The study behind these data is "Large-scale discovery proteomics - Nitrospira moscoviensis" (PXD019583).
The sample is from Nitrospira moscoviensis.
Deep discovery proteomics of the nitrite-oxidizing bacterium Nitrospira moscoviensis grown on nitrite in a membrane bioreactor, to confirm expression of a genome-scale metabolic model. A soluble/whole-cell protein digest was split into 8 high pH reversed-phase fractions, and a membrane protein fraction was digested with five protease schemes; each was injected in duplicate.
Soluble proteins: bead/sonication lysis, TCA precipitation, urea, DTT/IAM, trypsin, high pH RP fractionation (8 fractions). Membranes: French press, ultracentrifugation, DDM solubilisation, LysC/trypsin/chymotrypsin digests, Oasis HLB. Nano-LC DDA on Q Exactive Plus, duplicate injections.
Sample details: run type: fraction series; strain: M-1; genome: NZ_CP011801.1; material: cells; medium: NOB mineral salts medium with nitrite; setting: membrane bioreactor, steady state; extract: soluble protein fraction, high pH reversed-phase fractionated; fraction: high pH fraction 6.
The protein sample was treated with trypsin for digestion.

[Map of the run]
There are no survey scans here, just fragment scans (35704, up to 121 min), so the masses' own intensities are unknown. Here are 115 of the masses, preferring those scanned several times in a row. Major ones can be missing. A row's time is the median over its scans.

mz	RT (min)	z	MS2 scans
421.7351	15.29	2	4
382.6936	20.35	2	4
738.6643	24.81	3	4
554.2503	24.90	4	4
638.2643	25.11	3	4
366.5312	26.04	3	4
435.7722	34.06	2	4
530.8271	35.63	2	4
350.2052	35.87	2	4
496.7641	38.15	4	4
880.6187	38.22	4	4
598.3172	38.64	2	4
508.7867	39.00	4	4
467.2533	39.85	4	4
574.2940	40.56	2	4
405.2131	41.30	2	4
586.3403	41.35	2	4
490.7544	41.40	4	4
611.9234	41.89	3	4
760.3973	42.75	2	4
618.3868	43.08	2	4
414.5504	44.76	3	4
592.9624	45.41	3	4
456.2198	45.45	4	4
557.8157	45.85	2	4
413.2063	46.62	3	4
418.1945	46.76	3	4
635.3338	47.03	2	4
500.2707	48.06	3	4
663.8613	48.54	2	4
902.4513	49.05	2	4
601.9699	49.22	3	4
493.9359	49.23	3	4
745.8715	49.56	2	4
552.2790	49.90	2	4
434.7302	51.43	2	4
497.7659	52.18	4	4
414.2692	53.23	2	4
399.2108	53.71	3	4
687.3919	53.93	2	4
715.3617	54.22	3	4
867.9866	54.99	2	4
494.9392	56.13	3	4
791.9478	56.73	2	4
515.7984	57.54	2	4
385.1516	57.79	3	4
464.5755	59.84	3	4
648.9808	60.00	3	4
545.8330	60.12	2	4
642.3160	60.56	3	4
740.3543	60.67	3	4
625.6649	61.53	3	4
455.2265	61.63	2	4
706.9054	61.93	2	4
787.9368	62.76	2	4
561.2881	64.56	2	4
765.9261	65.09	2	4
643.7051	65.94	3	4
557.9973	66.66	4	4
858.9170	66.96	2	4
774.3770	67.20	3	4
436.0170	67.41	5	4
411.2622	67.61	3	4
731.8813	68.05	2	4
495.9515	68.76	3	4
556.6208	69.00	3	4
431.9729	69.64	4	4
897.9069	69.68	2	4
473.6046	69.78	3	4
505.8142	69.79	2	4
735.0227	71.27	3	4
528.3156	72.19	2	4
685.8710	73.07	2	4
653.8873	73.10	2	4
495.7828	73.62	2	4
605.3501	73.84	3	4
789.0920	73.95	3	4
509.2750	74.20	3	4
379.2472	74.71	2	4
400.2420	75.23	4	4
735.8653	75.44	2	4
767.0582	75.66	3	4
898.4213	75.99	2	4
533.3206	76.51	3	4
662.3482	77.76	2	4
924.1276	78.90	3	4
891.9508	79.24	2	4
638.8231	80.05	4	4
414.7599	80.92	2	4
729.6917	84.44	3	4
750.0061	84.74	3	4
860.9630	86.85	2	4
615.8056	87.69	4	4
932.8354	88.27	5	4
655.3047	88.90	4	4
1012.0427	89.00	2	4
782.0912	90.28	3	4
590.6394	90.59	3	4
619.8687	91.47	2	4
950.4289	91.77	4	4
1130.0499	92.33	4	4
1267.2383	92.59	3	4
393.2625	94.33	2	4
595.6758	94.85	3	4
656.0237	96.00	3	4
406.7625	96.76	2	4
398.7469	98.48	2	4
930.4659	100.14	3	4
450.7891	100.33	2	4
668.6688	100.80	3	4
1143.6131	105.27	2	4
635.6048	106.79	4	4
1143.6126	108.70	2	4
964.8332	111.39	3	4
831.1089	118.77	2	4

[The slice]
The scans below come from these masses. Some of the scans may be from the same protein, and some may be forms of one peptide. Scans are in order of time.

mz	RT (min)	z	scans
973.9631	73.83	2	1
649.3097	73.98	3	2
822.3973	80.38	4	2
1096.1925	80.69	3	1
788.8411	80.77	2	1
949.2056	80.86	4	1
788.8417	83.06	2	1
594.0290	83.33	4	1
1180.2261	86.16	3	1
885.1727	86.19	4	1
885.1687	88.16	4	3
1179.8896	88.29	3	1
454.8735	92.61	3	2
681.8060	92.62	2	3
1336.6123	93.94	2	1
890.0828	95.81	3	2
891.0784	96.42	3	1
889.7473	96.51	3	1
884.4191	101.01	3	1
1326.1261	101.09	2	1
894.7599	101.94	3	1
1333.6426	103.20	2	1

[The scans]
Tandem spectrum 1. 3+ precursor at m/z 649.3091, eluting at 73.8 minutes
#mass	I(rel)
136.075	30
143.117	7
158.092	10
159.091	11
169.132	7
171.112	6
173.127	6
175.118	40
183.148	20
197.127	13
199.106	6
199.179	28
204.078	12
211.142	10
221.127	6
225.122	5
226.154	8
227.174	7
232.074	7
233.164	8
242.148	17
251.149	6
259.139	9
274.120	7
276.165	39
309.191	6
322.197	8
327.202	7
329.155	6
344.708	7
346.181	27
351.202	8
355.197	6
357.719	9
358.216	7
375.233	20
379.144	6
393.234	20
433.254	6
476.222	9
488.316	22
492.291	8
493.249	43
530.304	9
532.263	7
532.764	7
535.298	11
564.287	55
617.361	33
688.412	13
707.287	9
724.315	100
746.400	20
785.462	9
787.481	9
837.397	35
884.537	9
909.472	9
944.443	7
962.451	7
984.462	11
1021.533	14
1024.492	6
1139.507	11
Matched peaks: y1-NH3 158.092, y1 175.118, internal C[+57.0215]A-CO 204.078, b2-NH3 225.122, internal C[+57.0215]A 232.074, b2 242.148, internal LC[+57.0215] 274.120, y3-NH3 329.155, y3 346.181, internal C[+57.0215]AF 379.144, y4-NH3 476.222, y4 493.249, y5 564.287, y6-NH3 707.287, y6 724.315, y7 837.397, b9-H2O 944.443, b9 962.451, y8 984.462
Best candidate: IQKFDGN[+0.9840]GTFLC[+57.0215]AFGNR
Assignment confidence: 0.85
Lower-ranked matches: none close
From: Putative NHL repeat protein (NITMOv2_1342, A0A0K2G9Z7)

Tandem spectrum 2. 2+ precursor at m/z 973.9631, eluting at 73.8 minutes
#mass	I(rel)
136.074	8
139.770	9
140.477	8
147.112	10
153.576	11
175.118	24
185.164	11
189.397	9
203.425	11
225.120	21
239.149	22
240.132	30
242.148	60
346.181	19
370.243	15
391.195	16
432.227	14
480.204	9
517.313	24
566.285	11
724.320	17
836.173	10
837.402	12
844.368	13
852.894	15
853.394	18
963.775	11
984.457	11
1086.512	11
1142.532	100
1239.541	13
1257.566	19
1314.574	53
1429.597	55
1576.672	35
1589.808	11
Matched peaks: y1 175.118, b2-NH3 225.120, b2 242.148, y3 346.181, b3 370.243, internal KFD 391.195, b4 517.313, y6 724.320, y7 837.402, b8-NH3 844.368, y15++ 852.894, y15++ isotope 853.394, y8 984.457, y10 1142.532, y11-H2O 1239.541, y11 1257.566, y12 1314.574, y13 1429.597, y14 1576.672
Best candidate: IQKFDGN[+0.9840]GTFLC[+57.0215]AFGNR at M+1
Assignment confidence: 0.90
Lower-ranked matches: none close
From: Putative NHL repeat protein (NITMOv2_1342, A0A0K2G9Z7)

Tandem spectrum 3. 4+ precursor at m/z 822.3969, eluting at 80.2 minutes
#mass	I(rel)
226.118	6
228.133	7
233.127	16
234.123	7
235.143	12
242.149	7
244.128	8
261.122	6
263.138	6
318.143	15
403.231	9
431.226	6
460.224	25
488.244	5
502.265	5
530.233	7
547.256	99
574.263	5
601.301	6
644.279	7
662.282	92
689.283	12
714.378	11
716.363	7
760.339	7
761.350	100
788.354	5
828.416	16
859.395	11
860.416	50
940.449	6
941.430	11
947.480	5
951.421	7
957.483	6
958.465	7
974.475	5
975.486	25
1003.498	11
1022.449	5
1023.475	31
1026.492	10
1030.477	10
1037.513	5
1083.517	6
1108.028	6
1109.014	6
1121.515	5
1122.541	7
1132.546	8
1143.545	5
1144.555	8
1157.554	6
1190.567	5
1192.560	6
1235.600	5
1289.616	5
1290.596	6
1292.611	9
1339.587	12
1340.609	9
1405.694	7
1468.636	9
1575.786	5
Matched peaks: internal LN 228.133, internal PY-CO 233.127, internal VY-CO 235.143, internal QL 242.149, internal DK 244.128, internal PY 261.122, internal VY 263.138, internal PYG 318.143, internal PYGI 431.226, y4 460.224, b9++ 488.244, internal PYGIA 502.265, y5-NH3 530.233, y5 547.256, b6 601.301, y6-H2O 644.279, y6 662.282, b7 714.378, y7 761.350, b8 828.416, y8 860.416, y17++ 941.430, b9-H2O 957.483, b9-NH3 958.465, b18++ 974.475, b9 975.486, y9 1023.475, y19++ 1026.492, y20++ 1108.028, y10 1122.541, b21++ 1132.546, b11 1235.600, b12 1292.611, y12 1339.587, b13 1405.694, y13 1468.636, b15 1575.786
Best candidate: GKTEGQLNFPYGIAVDKEGC[+57.0215]VYVVDSGNNR
Assignment confidence: 0.99
Lower-ranked matches: none close
From: Putative NHL repeat protein (NITMOv2_1342, A0A0K2G9Z7)

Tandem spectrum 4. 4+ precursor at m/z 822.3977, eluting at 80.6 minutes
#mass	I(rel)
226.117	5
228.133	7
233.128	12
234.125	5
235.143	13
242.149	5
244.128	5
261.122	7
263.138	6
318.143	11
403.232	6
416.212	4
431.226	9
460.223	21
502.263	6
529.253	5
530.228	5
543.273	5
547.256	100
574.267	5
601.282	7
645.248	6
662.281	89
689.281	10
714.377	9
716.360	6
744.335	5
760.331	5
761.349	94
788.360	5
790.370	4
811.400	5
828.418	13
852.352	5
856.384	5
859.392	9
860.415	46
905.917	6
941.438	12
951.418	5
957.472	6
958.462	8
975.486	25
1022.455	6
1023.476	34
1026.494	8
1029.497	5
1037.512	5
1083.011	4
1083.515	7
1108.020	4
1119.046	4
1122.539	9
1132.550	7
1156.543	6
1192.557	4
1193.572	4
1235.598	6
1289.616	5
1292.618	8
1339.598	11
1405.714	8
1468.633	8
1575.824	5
The same precursor as scan 3 and at about the same time. Recurring here: that scan's y8, y9, y10, y12, y13, y17++, y19++ and y20++.
Matched peaks: internal LN 228.133, internal PY-CO 233.128, internal VY-CO 235.143, internal QL 242.149, internal DK 244.128, internal PY 261.122, internal VY 263.138, internal PYG 318.143, b4 416.212, internal PYGI 431.226, y4 460.223, internal PYGIA 502.263, y5-NH3 530.228, y5 547.256, y6-NH3 645.248, y6 662.281, b7 714.377, y7 761.349, b8-NH3 811.400, b8 828.418, y15++ 856.384, y8 860.415, y16++ 905.917, y17++ 941.438, b9-H2O 957.472, b9-NH3 958.462, b9 975.486, y9 1023.476, y19++ 1026.494, b20++ 1083.011, b20++ isotope 1083.515, y20++ 1108.020, y10 1122.539, b21++ 1132.550, y21++ 1156.543, b11 1235.598, b12 1292.618, y12 1339.598, b13 1405.714, y13 1468.633, b15 1575.824
Best candidate: GKTEGQLNFPYGIAVDKEGC[+57.0215]VYVVDSGNNR
Assignment confidence: 0.99
Lower-ranked matches: none close
From: Putative NHL repeat protein (NITMOv2_1342, A0A0K2G9Z7)

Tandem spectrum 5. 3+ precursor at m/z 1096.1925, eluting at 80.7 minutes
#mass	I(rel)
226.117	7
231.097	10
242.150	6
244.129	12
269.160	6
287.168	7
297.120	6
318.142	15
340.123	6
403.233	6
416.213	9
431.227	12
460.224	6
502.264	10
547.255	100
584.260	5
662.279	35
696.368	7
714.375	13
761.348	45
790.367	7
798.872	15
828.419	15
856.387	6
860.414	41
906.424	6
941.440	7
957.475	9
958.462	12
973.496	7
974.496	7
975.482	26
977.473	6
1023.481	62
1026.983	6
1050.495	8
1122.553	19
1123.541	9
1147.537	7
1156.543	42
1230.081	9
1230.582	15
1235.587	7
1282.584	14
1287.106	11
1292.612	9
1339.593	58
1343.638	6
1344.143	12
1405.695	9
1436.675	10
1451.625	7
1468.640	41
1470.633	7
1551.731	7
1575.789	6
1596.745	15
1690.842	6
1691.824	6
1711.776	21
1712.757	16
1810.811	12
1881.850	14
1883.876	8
The same neutral mass as scan 3, at another charge. Shared peaks include that scan's y6, y7, y8, y9, y10, y12, y13 and y17++.
Matched peaks: internal TE 231.097, internal QL 242.150, internal DK 244.129, b3-H2O 269.160, b3 287.168, internal PYG 318.142, b4 416.213, internal PYGI 431.227, y4 460.224, internal PYGIA 502.264, y5 547.255, b6-NH3 584.260, y6 662.279, b7-H2O 696.368, b7 714.375, y7 761.348, y14-NH3++ 790.367, y14++ 798.872, b8 828.419, y15++ 856.387, y8 860.414, y17++ 941.440, b9-H2O 957.475, b9-NH3 958.462, b18++ 974.496, b9 975.482, y9 1023.481, y10 1122.553, b21-H2O++ 1123.541, y21-H2O++ 1147.537, y21++ 1156.543, y22++ 1230.081, y22++ isotope 1230.582, b11 1235.587, y11 1282.584, y23++ 1287.106, b12 1292.612, y12 1339.593, y24++ 1343.638, y24++ isotope 1344.143, b13 1405.695, y13-NH3 1451.625, y13 1468.640, b15 1575.789, y14 1596.745, b16 1690.842, y15 1711.776, y16 1810.811, y17 1881.850
Best candidate: GKTEGQLNFPYGIAVDKEGC[+57.0215]VYVVDSGNNR
Assignment confidence: 0.99
Lower-ranked matches: none close
From: Putative NHL repeat protein (NITMOv2_1342, A0A0K2G9Z7)

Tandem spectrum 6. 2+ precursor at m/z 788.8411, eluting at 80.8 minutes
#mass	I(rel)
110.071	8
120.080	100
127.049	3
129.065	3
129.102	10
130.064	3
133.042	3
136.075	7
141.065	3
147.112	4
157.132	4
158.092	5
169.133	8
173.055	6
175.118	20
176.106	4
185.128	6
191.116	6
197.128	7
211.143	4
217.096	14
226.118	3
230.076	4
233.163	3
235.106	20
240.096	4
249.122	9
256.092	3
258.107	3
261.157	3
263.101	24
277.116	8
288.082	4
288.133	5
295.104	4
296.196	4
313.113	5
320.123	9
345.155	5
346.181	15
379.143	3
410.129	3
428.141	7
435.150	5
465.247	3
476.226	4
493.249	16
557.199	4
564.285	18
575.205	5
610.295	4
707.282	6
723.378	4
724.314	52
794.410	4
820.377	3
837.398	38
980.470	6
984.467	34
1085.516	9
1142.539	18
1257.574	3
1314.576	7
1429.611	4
Against scan 1, this peptide measures about 369.24 Da lighter. Recurring here: scan 1's y1, y3, y4, y5, y6, y7 and y8.
Matched peaks: immonium F 120.080, immonium C(cam) 133.042, y1-NH3 158.092, internal DG 173.055, y1 175.118, internal GN[+0.9840]G 230.076, internal FL-CO 233.163, a2 235.106, internal TF 249.122, internal FL 261.157, b2 263.101, internal DGN[+0.9840] 288.082, b3 320.123, internal LC[+57.0215]A 345.155, y3 346.181, internal C[+57.0215]AF 379.143, b4 435.150, y4-NH3 476.226, y4 493.249, y5 564.285, b6-H2O 575.205, y6-NH3 707.282, y6 724.314, y7-NH3 820.377, y7 837.398, y8 984.467, y9 1085.516, y10 1142.539, y11 1257.574, y12 1314.576, y13 1429.611
Best candidate: FDGN[+0.9840]GTFLC[+57.0215]AFGNR
Assignment confidence: 0.99
Lower-ranked matches: none close
From: Putative NHL repeat protein (NITMOv2_1342, A0A0K2G9Z7)

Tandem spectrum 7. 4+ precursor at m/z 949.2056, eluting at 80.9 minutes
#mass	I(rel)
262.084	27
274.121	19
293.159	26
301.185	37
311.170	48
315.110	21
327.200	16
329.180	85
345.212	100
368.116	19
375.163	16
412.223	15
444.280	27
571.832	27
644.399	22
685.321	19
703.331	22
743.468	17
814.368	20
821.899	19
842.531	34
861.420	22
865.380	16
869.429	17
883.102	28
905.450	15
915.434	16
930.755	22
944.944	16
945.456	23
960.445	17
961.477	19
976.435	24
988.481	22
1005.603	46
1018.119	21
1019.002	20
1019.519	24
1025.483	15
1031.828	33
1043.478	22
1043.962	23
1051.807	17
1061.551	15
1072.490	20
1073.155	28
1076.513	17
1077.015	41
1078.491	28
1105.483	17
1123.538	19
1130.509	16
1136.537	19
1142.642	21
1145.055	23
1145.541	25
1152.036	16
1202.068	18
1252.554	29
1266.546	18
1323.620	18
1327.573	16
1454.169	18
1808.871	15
Matched peaks: internal TC[+57.0215] 262.084, internal C[+57.0215]L 274.121, a3 301.185, b3-H2O 311.170, y3-H2O 327.200, b3 329.180, y3 345.212, internal HDD 368.116, b4-H2O 412.223, y4 444.280, y10++ 571.832, y6 644.399, b6-H2O 685.321, b6 703.331, y7 743.468, b7-H2O 814.368, b15++ 821.899, y8 842.531, y15++ 869.429, precursor-NH3++++ 944.944, y25+++ 945.456, b9 960.445, y17++ 961.477, y9 1005.603, y18++ 1019.002, b10-H2O 1043.478, y19++ 1076.513, b20-H2O++ 1077.015, b11-H2O 1130.509, y20-NH3++ 1136.537, y10 1142.642, y20++ 1145.055, y16 1808.871
Best candidate: EKATC[+57.0215]LEGATSPFLHDDLANGTC[+57.0215]YHYVVTVVTPK
Assignment confidence: 0.90
Lower-ranked matches: none close
From: Putative NHL repeat protein (NITMOv2_1342, A0A0K2G9Z7)

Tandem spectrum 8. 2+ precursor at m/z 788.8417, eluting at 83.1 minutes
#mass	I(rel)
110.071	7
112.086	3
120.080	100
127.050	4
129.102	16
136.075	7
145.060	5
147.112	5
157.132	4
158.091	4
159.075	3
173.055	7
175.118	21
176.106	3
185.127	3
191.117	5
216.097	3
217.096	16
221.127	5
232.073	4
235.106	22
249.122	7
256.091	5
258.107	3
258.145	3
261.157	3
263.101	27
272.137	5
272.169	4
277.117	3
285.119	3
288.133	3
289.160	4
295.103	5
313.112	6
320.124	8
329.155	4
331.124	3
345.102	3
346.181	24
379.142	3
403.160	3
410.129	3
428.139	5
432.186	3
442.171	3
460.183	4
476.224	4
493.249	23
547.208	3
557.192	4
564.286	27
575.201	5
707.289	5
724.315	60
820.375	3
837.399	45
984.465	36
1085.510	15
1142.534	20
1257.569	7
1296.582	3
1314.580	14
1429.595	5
Same precursor as scan 6, but 2 min later. Recurring here: that scan's y5, y6, y7, y8, y9, y10, y11 and y12.
Matched peaks: immonium R-NH3 112.086, immonium F 120.080, internal DG-CO 145.060, y1-NH3 158.091, internal GT 159.075, internal DG 173.055, y1 175.118, internal TF-CO 221.127, internal C[+57.0215]A 232.073, a2 235.106, internal TF 249.122, internal FL 261.157, b2 263.101, y2-NH3 272.137, y2 289.160, b3 320.124, y3-NH3 329.155, internal GN[+0.9840]GT 331.124, internal DGN[+0.9840]G 345.102, y3 346.181, internal C[+57.0215]AF 379.142, y4-NH3 476.224, y4 493.249, y5 564.286, b6-H2O 575.201, y6-NH3 707.289, y6 724.315, y7-NH3 820.375, y7 837.399, y8 984.465, y9 1085.510, y10 1142.534, y11 1257.569, y12-H2O 1296.582, y12 1314.580
Best candidate: FDGN[+0.9840]GTFLC[+57.0215]AFGNR
Assignment confidence: 0.99
Lower-ranked matches: none close
From: Putative NHL repeat protein (NITMOv2_1342, A0A0K2G9Z7)

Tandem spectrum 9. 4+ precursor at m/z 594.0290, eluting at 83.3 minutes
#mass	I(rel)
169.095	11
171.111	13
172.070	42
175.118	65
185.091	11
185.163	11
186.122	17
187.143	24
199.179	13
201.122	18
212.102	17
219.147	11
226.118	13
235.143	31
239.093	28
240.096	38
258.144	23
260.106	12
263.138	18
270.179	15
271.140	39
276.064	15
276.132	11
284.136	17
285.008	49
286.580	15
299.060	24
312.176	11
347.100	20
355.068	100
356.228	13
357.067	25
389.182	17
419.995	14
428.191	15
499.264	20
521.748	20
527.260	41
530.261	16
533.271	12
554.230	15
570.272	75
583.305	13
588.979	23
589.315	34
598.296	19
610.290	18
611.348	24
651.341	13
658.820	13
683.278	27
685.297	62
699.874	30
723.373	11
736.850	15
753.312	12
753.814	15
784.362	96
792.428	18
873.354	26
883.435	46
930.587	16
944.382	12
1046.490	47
Matched peaks: y1 175.118, b2 185.091, internal GNV 271.140, y2 312.176, internal AC[+57.0215]D 347.100, b4 428.191, a5 499.264, b5 527.260, y5 570.272, b6 598.296, y12++ 658.820, y6 685.297, y7 784.362, b8 873.354, y8 883.435, b9 944.382, y9 1046.490
Best candidate: SPWGVAC[+57.0215]DALGNVYVVDSGNHR
Assignment confidence: 0.99
Lower-ranked matches: none close
From: Putative NHL repeat protein (NITMOv2_1342, A0A0K2G9Z7)

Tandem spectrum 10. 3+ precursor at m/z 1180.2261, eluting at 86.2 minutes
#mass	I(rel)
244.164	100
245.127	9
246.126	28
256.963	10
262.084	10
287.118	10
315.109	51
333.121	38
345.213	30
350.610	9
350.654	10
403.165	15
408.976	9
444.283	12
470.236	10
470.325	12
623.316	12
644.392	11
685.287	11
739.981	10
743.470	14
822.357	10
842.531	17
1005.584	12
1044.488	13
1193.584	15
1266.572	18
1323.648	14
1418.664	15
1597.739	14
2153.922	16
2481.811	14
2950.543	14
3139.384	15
Matched peaks: y2 244.164, internal PF 245.127, internal TC[+57.0215] 262.084, b3-H2O 315.109, b3 333.121, y3 345.213, internal C[+57.0215]LE 403.165, y4 444.283, y6 644.392, b7-H2O 685.287, y7 743.470, y8 842.531, y9 1005.584, b23++ 1266.572, y23++ 1323.648
Best candidate: ATC[+57.0215]LEGATSPFLHDDLANGTC[+57.0215]YHYVVTVVTPK at M+2
Assignment confidence: 0.85
Lower-ranked matches: none close
From: Putative NHL repeat protein (NITMOv2_1342, A0A0K2G9Z7)

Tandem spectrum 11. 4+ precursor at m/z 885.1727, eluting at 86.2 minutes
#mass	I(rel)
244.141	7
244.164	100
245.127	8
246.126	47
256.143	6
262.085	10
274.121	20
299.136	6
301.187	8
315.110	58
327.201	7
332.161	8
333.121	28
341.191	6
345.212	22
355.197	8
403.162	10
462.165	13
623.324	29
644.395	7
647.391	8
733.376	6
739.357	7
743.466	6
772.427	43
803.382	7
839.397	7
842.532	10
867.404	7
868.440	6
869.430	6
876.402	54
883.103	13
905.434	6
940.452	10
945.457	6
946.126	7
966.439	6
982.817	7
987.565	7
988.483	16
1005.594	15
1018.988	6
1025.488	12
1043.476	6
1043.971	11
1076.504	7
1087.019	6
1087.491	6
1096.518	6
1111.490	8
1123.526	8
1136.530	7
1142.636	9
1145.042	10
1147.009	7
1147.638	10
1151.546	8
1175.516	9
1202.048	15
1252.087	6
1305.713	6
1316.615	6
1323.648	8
Matched peaks: y2 244.164, b3-H2O 315.110, y3-H2O 327.201, internal SPF 332.161, b3 333.121, y3 345.212, internal C[+57.0215]LE 403.162, y6 644.395, y12++ 733.376, y7 743.466, y8 842.532, y15++ 869.430, y25+++ 945.457, y9 1005.594, y20-NH3++ 1136.530, y20++ 1145.042, y11 1305.713, y23++ 1323.648
Best candidate: ATC[+57.0215]LEGATSPFLHDDLANGTC[+57.0215]YHYVVTVVTPK at M+1
Assignment confidence: 0.90
Lower-ranked matches: none close
From: Putative NHL repeat protein (NITMOv2_1342, A0A0K2G9Z7)

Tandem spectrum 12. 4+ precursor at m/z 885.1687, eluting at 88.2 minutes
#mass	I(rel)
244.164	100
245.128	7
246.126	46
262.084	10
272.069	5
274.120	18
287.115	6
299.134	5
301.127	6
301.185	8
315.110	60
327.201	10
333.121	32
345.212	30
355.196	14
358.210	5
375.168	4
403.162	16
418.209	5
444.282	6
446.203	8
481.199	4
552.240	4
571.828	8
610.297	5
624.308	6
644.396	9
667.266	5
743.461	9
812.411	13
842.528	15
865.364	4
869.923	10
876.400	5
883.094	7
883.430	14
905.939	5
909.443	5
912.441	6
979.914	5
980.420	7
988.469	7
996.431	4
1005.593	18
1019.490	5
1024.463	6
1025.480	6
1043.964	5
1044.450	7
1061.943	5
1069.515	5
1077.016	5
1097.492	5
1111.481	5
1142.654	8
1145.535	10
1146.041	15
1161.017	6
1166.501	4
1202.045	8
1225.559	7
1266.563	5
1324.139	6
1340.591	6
Compared with scan 7, this peptide measures about 256.15 Da lighter. The peaks in common include scan 7's y3, y4, y6, y7, y8, y9, y10 and y10++.
Matched peaks: y2 244.164, internal PF 245.128, internal C[+57.0215]L-CO 246.126, internal TC[+57.0215] 262.084, internal C[+57.0215]L 274.120, internal YH 301.127, b3-H2O 315.110, y3-H2O 327.201, b3 333.121, y3 345.212, internal PFL 358.210, internal TC[+57.0215]L 375.168, internal C[+57.0215]LE 403.162, a4 418.209, y4 444.282, b4 446.203, internal LHDD 481.199, y10++ 571.828, internal PFLHD 610.297, y6 644.396, y7 743.461, y14++ 812.411, y8 842.528, y15++ 869.923, y23+++ 883.094, y23+++ isotope 883.430, y27+++ 988.469, y9 1005.593, y18++ 1019.490, y19++ 1077.016, y10 1142.654, y20++ 1145.535, y20++ isotope 1146.041, y23++ 1324.139
Best candidate: ATC[+57.0215]LEGATSPFLHDDLAN[+0.9840]GTC[+57.0215]YHYVVTVVTPK
Assignment confidence: 0.98
Lower-ranked matches: none close
From: Putative NHL repeat protein (NITMOv2_1342, A0A0K2G9Z7)

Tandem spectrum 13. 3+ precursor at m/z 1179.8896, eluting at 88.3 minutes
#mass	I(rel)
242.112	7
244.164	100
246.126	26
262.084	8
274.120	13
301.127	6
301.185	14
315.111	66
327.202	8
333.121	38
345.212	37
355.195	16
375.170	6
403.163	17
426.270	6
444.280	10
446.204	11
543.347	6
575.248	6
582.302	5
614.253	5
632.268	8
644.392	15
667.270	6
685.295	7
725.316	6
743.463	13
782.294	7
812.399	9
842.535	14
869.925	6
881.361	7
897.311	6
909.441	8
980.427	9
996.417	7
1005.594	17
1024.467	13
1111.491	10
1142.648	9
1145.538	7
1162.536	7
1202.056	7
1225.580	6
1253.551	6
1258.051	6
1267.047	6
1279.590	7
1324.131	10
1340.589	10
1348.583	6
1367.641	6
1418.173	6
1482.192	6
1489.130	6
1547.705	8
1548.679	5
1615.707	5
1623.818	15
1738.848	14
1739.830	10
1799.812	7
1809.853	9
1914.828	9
Same neutral mass as scan 12, at another charge and at about the same time. Shared peaks include that scan's y7, y8, y9, y10, y14++, y15++, y20++ and y23++.
Matched peaks: y2 244.164, internal C[+57.0215]L-CO 246.126, internal TC[+57.0215] 262.084, internal C[+57.0215]L 274.120, internal YH 301.127, b3-H2O 315.111, y3-H2O 327.202, b3 333.121, y3 345.212, internal TC[+57.0215]L 375.170, internal C[+57.0215]LE 403.163, y4-H2O 426.270, y4 444.280, b4 446.204, y5 543.347, b5 575.248, b6-H2O 614.253, b6 632.268, y6 644.392, b7-H2O 685.295, y7 743.463, y14++ 812.399, y8 842.535, y15++ 869.925, y9 1005.594, y10 1142.648, y20++ 1145.538, b23-H2O++ 1258.051, b23++ 1267.047, y23++ 1324.131, b24++ 1348.583, y24++ 1367.641, y25++ 1418.173, y27++ 1482.192, b28++ 1547.705, b15 1615.707, y14 1623.818, y15 1738.848, b17 1799.812, y16 1809.853, b18 1914.828
Best candidate: ATC[+57.0215]LEGATSPFLHDDLAN[+0.9840]GTC[+57.0215]YHYVVTVVTPK
Assignment confidence: 0.99
Lower-ranked matches: none close
From: Putative NHL repeat protein (NITMOv2_1342, A0A0K2G9Z7)

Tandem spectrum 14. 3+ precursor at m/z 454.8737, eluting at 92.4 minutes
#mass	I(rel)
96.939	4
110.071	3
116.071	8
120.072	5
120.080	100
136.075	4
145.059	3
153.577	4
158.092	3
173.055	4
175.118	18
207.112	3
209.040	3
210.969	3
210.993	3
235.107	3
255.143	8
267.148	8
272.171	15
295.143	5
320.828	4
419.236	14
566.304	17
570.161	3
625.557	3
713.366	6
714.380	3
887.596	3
Matched peaks: immonium F 120.080, a2 145.059, y1-NH3 158.092, b2 173.055, y1 175.118, internal SF-CO 207.112, internal SF 235.107, y2-NH3 255.143, internal FF-CO 267.148, y2 272.171, internal FF 295.143, y3 419.236, y4 566.304, y5 713.366
Best candidate: DGSFDGAFFFPR
Assignment confidence: 0.99
Lower-ranked matches: none close
From: Putative NHL repeat protein (NITMOv2_1342, A0A0K2G9Z7)

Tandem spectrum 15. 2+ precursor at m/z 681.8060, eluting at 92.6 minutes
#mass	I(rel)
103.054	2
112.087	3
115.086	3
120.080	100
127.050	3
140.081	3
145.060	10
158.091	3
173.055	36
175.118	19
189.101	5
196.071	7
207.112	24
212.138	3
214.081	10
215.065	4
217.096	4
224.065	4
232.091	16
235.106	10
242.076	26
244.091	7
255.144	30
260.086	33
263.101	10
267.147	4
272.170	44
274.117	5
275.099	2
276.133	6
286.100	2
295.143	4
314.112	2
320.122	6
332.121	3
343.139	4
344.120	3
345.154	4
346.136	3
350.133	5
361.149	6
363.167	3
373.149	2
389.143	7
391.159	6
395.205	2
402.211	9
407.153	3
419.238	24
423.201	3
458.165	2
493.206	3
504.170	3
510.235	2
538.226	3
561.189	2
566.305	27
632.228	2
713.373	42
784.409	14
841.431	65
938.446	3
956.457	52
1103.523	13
Same neutral mass as scan 14, at another charge and at about the same time. The peaks in common include scan 14's b2, y1, y2, y3, y4 and y5.
Matched peaks: immonium R-NH3 112.087, immonium F 120.080, a2 145.060, y1-NH3 158.091, b2 173.055, y1 175.118, internal SF-CO 207.112, internal SF-H2O 217.096, a3 232.091, internal SF 235.106, b3-H2O 242.076, internal DGA 244.091, y2-NH3 255.144, b3 260.086, internal FD 263.101, internal FF-CO 267.147, y2 272.170, internal GAF 276.133, internal FF 295.143, internal FDG 320.122, internal SFD-H2O 332.121, internal SFD 350.133, b4-H2O 389.143, internal FDGA 391.159, y3-NH3 402.211, b4 407.153, y3 419.238, internal GAFF 423.201, b5-H2O 504.170, b6-H2O 561.189, y4 566.305, b7-H2O 632.228, y5 713.373, y6 784.409, y7 841.431, y8-H2O 938.446, y8 956.457, y9 1103.523
Best candidate: DGSFDGAFFFPR
Assignment confidence: 0.99
Lower-ranked matches: none close
From: Putative NHL repeat protein (NITMOv2_1342, A0A0K2G9Z7)

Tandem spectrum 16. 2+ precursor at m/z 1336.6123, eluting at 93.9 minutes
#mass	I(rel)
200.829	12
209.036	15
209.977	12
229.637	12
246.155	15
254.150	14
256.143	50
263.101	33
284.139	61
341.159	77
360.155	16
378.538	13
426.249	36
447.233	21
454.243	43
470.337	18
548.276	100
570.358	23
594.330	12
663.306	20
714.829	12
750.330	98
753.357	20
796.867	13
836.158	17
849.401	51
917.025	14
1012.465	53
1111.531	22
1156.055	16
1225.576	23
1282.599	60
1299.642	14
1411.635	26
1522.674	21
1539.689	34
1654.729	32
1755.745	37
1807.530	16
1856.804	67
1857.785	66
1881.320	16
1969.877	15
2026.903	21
Matched peaks: y2 246.155, internal PW-CO 256.143, b2 263.101, internal PW 284.139, internal PWG 341.159, y4 447.233, internal PWGI 454.243, y5 548.276, y6 663.306, y7 750.330, y8 849.401, y9 1012.465, y10 1111.531, y11 1225.576, y12 1282.599, y13 1411.635, y14-NH3 1522.674, y14 1539.689, y15 1654.729, y16 1755.745, y17 1856.804, y18 1969.877, y19 2026.903
Best candidate: FDVPWGITTDQEGNVYVSDTSNAR at M+1
Assignment confidence: 0.99
Lower-ranked matches: none close
From: Putative NHL repeat protein (NITMOv2_1342, A0A0K2G9Z7)

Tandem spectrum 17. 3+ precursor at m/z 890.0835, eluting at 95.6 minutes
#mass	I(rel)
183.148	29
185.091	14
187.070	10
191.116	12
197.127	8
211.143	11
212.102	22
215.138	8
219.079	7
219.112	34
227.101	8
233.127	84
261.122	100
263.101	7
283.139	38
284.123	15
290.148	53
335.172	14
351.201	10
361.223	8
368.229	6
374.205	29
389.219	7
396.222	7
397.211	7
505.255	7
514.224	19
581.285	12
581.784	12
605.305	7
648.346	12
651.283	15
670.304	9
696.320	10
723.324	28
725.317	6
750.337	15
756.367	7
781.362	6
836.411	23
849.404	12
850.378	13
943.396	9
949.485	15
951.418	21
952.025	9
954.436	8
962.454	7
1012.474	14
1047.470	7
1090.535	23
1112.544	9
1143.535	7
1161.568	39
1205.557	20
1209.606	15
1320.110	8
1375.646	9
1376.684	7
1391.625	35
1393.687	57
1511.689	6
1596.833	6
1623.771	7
Matched peaks: b2 187.070, y4 505.255, y10++ 605.305, y6 723.324, y7 836.411, b9 943.396, y8 949.485, y9 1112.544, y10 1209.606, y12 1393.687
Best candidate: GESPESQEVM[+15.9949]AIPSPYLLSMC[+57.0215]IGR at M+1
Assignment confidence: 0.90
Lower-ranked matches: none close
From: Putative NHL repeat protein (NITMOv2_1342, A0A0K2G9Z7)

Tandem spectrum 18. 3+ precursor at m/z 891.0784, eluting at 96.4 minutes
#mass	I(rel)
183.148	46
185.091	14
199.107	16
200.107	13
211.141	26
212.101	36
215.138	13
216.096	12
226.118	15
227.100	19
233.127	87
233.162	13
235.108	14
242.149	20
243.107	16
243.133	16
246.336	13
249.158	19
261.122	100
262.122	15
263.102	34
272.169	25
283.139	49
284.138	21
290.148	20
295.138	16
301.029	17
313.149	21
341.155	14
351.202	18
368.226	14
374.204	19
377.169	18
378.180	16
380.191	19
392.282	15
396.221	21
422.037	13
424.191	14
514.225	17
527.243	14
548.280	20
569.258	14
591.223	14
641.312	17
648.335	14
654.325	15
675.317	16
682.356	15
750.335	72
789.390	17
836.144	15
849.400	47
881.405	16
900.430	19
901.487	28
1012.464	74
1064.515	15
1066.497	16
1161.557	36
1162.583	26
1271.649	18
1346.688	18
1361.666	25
Matched peaks: a2 235.108, b2 263.102, y5 548.280, y7 750.335, y8 849.400, y9 1012.464
Best candidate: FDVPWGITTDQEGNVYVSDTSNAR
Assignment confidence: 0.60
Lower-ranked matches: none close
From: Putative NHL repeat protein (NITMOv2_1342, A0A0K2G9Z7), if the peptide is right

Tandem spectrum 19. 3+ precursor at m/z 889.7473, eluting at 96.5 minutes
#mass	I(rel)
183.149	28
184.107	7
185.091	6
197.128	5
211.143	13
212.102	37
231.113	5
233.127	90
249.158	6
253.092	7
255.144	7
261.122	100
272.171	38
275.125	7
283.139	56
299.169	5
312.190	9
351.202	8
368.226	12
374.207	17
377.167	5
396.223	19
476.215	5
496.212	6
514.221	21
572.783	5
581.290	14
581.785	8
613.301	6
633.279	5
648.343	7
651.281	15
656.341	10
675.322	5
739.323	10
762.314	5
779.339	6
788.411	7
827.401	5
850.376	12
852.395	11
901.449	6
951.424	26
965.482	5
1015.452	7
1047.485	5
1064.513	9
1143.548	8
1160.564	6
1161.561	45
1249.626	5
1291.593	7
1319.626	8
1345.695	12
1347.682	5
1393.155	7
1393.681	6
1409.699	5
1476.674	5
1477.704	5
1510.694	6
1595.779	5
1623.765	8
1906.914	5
Matched peaks: y10++ 613.301, y6-CH4SO 675.322, y6 739.323, y14-H2O++ 788.411, y7 852.395, y8 965.482, y12 1409.699
Best candidate: GESPESQEVMAIPSPYLLSM[+15.9949]C[+57.0215]IGR
Assignment confidence: 0.60
Lower-ranked matches: none close
From: Putative NHL repeat protein (NITMOv2_1342, A0A0K2G9Z7), if the peptide is right

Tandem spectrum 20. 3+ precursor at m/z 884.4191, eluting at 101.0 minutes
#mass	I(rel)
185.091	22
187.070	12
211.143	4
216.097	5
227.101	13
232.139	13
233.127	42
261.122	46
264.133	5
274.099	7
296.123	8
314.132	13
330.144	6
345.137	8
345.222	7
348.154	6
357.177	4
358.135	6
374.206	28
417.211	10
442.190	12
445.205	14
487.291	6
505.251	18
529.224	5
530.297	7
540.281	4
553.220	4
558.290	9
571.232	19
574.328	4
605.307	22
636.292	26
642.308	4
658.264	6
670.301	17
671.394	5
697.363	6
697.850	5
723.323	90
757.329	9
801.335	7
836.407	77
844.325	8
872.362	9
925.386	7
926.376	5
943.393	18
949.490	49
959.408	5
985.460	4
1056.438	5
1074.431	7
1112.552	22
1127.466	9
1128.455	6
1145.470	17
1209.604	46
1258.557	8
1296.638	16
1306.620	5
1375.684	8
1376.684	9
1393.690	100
Matched peaks: internal SP 185.091, b2 187.070, internal IP 211.143, internal SQ 216.097, internal PE 227.101, y2 232.139, internal PY-CO 233.127, internal PY 261.122, b3 274.099, internal ESP-H2O 296.123, internal ESP 314.132, internal SPY-H2O 330.144, internal ESQ 345.137, y3 345.222, internal SPY 348.154, internal QEV 357.177, internal PYL 374.206, internal PESQ 442.190, internal PSPY 445.205, internal PYLL 487.291, y4 505.251, internal PSPYL 558.290, internal PESQE 571.232, y10++ 605.307, y5 636.292, internal PESQEV 670.301, y6 723.323, y7 836.407, b8 844.325, b9-H2O 925.386, b9-NH3 926.376, b9 943.393, y8 949.490, b10 1074.431, y9 1112.552, b11-H2O 1127.466, b11-NH3 1128.455, b11 1145.470, y10 1209.604, b12 1258.557, y11 1296.638, y12-H2O 1375.684, y12-H2O isotope 1376.684, y12 1393.690
Best candidate: GESPESQEVMAIPSPYLLSMC[+57.0215]IGR
Assignment confidence: 0.99
Lower-ranked matches: none close
From: Putative NHL repeat protein (NITMOv2_1342, A0A0K2G9Z7)

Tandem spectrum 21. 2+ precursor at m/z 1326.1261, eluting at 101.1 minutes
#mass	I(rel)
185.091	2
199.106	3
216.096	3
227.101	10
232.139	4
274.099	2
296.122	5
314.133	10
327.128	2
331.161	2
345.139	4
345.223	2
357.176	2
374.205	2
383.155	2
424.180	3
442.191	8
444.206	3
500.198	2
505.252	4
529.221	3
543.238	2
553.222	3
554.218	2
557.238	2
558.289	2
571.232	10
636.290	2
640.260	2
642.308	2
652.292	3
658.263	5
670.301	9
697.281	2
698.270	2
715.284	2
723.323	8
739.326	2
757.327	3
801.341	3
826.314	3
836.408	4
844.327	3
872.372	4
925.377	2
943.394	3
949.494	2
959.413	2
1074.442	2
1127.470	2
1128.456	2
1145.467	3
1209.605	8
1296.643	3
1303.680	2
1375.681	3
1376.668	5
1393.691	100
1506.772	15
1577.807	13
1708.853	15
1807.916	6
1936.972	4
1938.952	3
Same neutral mass as scan 20, in a different charge state and at about the same time. Shared peaks include that scan's y4, y5, y6, y7, y8, y10, y11 and y12.
Matched peaks: internal SP 185.091, internal PE-CO 199.106, internal SQ 216.096, internal PE 227.101, y2 232.139, b3 274.099, internal ESP-H2O 296.122, internal ESP 314.133, internal ESQ-H2O 327.128, internal ESQ 345.139, y3 345.223, internal QEV 357.176, internal PYL 374.205, internal PESQ 442.191, internal SQEV 444.206, b5 500.198, y4 505.252, internal PSPYL 558.289, internal PESQE 571.232, y5 636.290, internal PESQEV 670.301, b7-H2O 697.281, b7 715.284, y6 723.323, b8-H2O 826.314, y7 836.408, b8 844.327, b9-H2O 925.377, b9 943.394, y8 949.494, b10 1074.442, b11-H2O 1127.470, b11-NH3 1128.456, b11 1145.467, y10 1209.605, y11 1296.643, y12-H2O 1375.681, y12-NH3 1376.668, y12 1393.691, y13 1506.772, y14 1577.807, y15 1708.853, y16 1807.916, y17 1936.972
Best candidate: GESPESQEVMAIPSPYLLSMC[+57.0215]IGR
Assignment confidence: 0.99
Lower-ranked matches: none close
From: Putative NHL repeat protein (NITMOv2_1342, A0A0K2G9Z7)

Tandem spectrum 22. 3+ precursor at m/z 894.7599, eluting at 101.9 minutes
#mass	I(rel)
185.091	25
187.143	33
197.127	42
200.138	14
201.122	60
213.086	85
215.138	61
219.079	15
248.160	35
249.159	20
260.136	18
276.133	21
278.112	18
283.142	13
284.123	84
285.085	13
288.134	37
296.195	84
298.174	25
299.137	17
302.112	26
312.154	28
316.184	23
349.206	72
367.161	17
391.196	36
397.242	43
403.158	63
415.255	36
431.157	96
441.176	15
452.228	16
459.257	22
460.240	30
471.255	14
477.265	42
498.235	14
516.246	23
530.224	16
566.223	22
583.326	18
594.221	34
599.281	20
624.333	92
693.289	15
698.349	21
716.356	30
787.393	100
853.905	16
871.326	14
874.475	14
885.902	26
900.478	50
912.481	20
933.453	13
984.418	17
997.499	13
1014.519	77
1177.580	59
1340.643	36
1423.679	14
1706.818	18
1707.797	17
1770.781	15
Matched peaks: internal DP-CO 185.091, internal TI-CO 187.143, internal PV 197.127, b2 201.122, internal DP 213.086, internal TI 215.138, internal AM[+15.9949] 219.079, y2 248.160, internal TW-CO 260.136, internal FQ 276.133, internal YN 278.112, internal PDA 284.123, internal TW 288.134, b3-H2O 296.195, internal TIT-H2O 298.174, internal WD 302.112, internal DPV 312.154, internal TIT 316.184, y3 349.206, internal YNL 391.196, b4-H2O 397.242, internal TWD 403.158, b4 415.255, internal PDAM[+15.9949] 431.157, internal YYN 441.176, y4-H2O 459.257, y4-NH3 460.240, y4 477.265, internal WDPV 498.235, internal ITWD 516.246, b5-H2O 583.326, internal PDAM[+15.9949]Y 594.221, y5 624.333, b6-H2O 698.349, b6 716.356, y6 787.393, y14-CH4SO++ 853.905, y14++ 885.902, y7 900.478, b8 912.481, y8-NH3 997.499, y8 1014.519, y9 1177.580, y10 1340.643, y11-CH4SO 1423.679, y14 1770.781
Best candidate: VTITWDPVPDAM[+15.9949]YYNLYFQTTK
Assignment confidence: 0.99
Lower-ranked matches: none close
From: Putative NHL repeat protein (NITMOv2_1342, A0A0K2G9Z7)

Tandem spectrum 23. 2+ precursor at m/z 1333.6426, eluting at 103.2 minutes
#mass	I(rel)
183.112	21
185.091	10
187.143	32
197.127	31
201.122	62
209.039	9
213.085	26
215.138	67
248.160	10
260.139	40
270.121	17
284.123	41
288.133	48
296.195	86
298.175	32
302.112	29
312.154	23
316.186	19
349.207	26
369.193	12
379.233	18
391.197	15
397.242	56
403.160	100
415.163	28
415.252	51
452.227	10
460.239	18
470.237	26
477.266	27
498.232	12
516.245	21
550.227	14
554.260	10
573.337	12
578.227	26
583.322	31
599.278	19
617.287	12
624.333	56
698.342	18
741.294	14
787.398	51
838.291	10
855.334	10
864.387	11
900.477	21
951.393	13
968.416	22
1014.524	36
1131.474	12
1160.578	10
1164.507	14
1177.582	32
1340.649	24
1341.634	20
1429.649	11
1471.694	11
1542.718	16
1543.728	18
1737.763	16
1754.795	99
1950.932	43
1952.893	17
Relative to scan 22, this peptide measures about 15.99 Da lighter. The peaks in common include that scan's y3, y4, y5, y6, y7, y8, y9 and y10. Shifted by that mass: scan 22's y14 to 1754.795.
Matched peaks: b2-H2O 183.112, internal DP-CO 185.091, internal TI-CO 187.143, internal PV 197.127, b2 201.122, internal DP 213.085, internal TI 215.138, y2 248.160, internal TW-CO 260.139, internal TW-H2O 270.121, internal PDA 284.123, internal TW 288.133, b3-H2O 296.195, internal TIT-H2O 298.175, internal WD 302.112, internal DPV 312.154, internal TIT 316.186, y3 349.207, internal YNL 391.197, b4-H2O 397.242, internal TWD 403.160, internal PDAM 415.163, b4 415.252, y4-NH3 460.239, y4 477.266, internal WDPV 498.232, internal ITWD 516.245, internal YYNL 554.260, internal PDAMY 578.227, b5-H2O 583.322, y5 624.333, b6-H2O 698.342, internal PDAMYY 741.294, y6 787.398, y7 900.477, y8 1014.524, y9-NH3 1160.578, y9 1177.582, y10 1340.649, y11 1471.694, y12 1542.718, y12 isotope 1543.728, y14-NH3 1737.763, y14 1754.795, y16 1950.932
Best candidate: VTITWDPVPDAMYYNLYFQTTK
Assignment confidence: 0.99
Lower-ranked matches: none close
From: Putative NHL repeat protein (NITMOv2_1342, A0A0K2G9Z7)

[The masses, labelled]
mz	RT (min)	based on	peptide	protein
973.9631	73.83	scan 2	IQKFDGN[+0.9840]GTFLC[+57.0215]AFGNR at M+1	Putative NHL repeat protein (A0A0K2G9Z7)
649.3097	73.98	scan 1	IQKFDGN[+0.9840]GTFLC[+57.0215]AFGNR	Putative NHL repeat protein (A0A0K2G9Z7)
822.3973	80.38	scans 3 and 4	GKTEGQLNFPYGIAVDKEGC[+57.0215]VYVVDSGNNR	Putative NHL repeat protein (A0A0K2G9Z7)
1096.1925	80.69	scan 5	GKTEGQLNFPYGIAVDKEGC[+57.0215]VYVVDSGNNR	Putative NHL repeat protein (A0A0K2G9Z7)
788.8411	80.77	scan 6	FDGN[+0.9840]GTFLC[+57.0215]AFGNR	Putative NHL repeat protein (A0A0K2G9Z7)
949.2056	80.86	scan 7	EKATC[+57.0215]LEGATSPFLHDDLANGTC[+57.0215]YHYVVTVVTPK	Putative NHL repeat protein (A0A0K2G9Z7)
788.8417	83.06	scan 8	FDGN[+0.9840]GTFLC[+57.0215]AFGNR	Putative NHL repeat protein (A0A0K2G9Z7)
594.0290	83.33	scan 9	SPWGVAC[+57.0215]DALGNVYVVDSGNHR	Putative NHL repeat protein (A0A0K2G9Z7)
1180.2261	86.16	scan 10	ATC[+57.0215]LEGATSPFLHDDLANGTC[+57.0215]YHYVVTVVTPK at M+2	Putative NHL repeat protein (A0A0K2G9Z7)
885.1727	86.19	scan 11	ATC[+57.0215]LEGATSPFLHDDLANGTC[+57.0215]YHYVVTVVTPK at M+1	Putative NHL repeat protein (A0A0K2G9Z7)
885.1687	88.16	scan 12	ATC[+57.0215]LEGATSPFLHDDLAN[+0.9840]GTC[+57.0215]YHYVVTVVTPK	Putative NHL repeat protein (A0A0K2G9Z7)
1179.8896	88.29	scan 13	ATC[+57.0215]LEGATSPFLHDDLAN[+0.9840]GTC[+57.0215]YHYVVTVVTPK	Putative NHL repeat protein (A0A0K2G9Z7)
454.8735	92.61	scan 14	DGSFDGAFFFPR	Putative NHL repeat protein (A0A0K2G9Z7)
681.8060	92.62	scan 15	DGSFDGAFFFPR	Putative NHL repeat protein (A0A0K2G9Z7)
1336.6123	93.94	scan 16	FDVPWGITTDQEGNVYVSDTSNAR at M+1	Putative NHL repeat protein (A0A0K2G9Z7)
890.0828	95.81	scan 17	GESPESQEVM[+15.9949]AIPSPYLLSMC[+57.0215]IGR at M+1	Putative NHL repeat protein (A0A0K2G9Z7)
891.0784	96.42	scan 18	FDVPWGITTDQEGNVYVSDTSNAR (uncertain)	Putative NHL repeat protein (A0A0K2G9Z7), if the peptide is right
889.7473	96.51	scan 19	GESPESQEVMAIPSPYLLSM[+15.9949]C[+57.0215]IGR (uncertain)	Putative NHL repeat protein (A0A0K2G9Z7), if the peptide is right
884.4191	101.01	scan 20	GESPESQEVMAIPSPYLLSMC[+57.0215]IGR	Putative NHL repeat protein (A0A0K2G9Z7)
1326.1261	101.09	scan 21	GESPESQEVMAIPSPYLLSMC[+57.0215]IGR	Putative NHL repeat protein (A0A0K2G9Z7)
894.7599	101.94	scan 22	VTITWDPVPDAM[+15.9949]YYNLYFQTTK	Putative NHL repeat protein (A0A0K2G9Z7)
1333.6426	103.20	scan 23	VTITWDPVPDAMYYNLYFQTTK	Putative NHL repeat protein (A0A0K2G9Z7)

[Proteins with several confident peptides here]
- Scans 1, 2, 3, 4, 5, 6, 7, 8, 9, 10, 11, 12, 13, 14, 15, 16, 17, 20, 21, 22 and 23: 10 peptides of Putative NHL repeat protein (NITMOv2_1342, A0A0K2G9Z7). These scans cover residues 55-76, 104-161, 269-292, 309-320 and 365-433 of its 989 residues. Scans 18 and 19 may belong here too.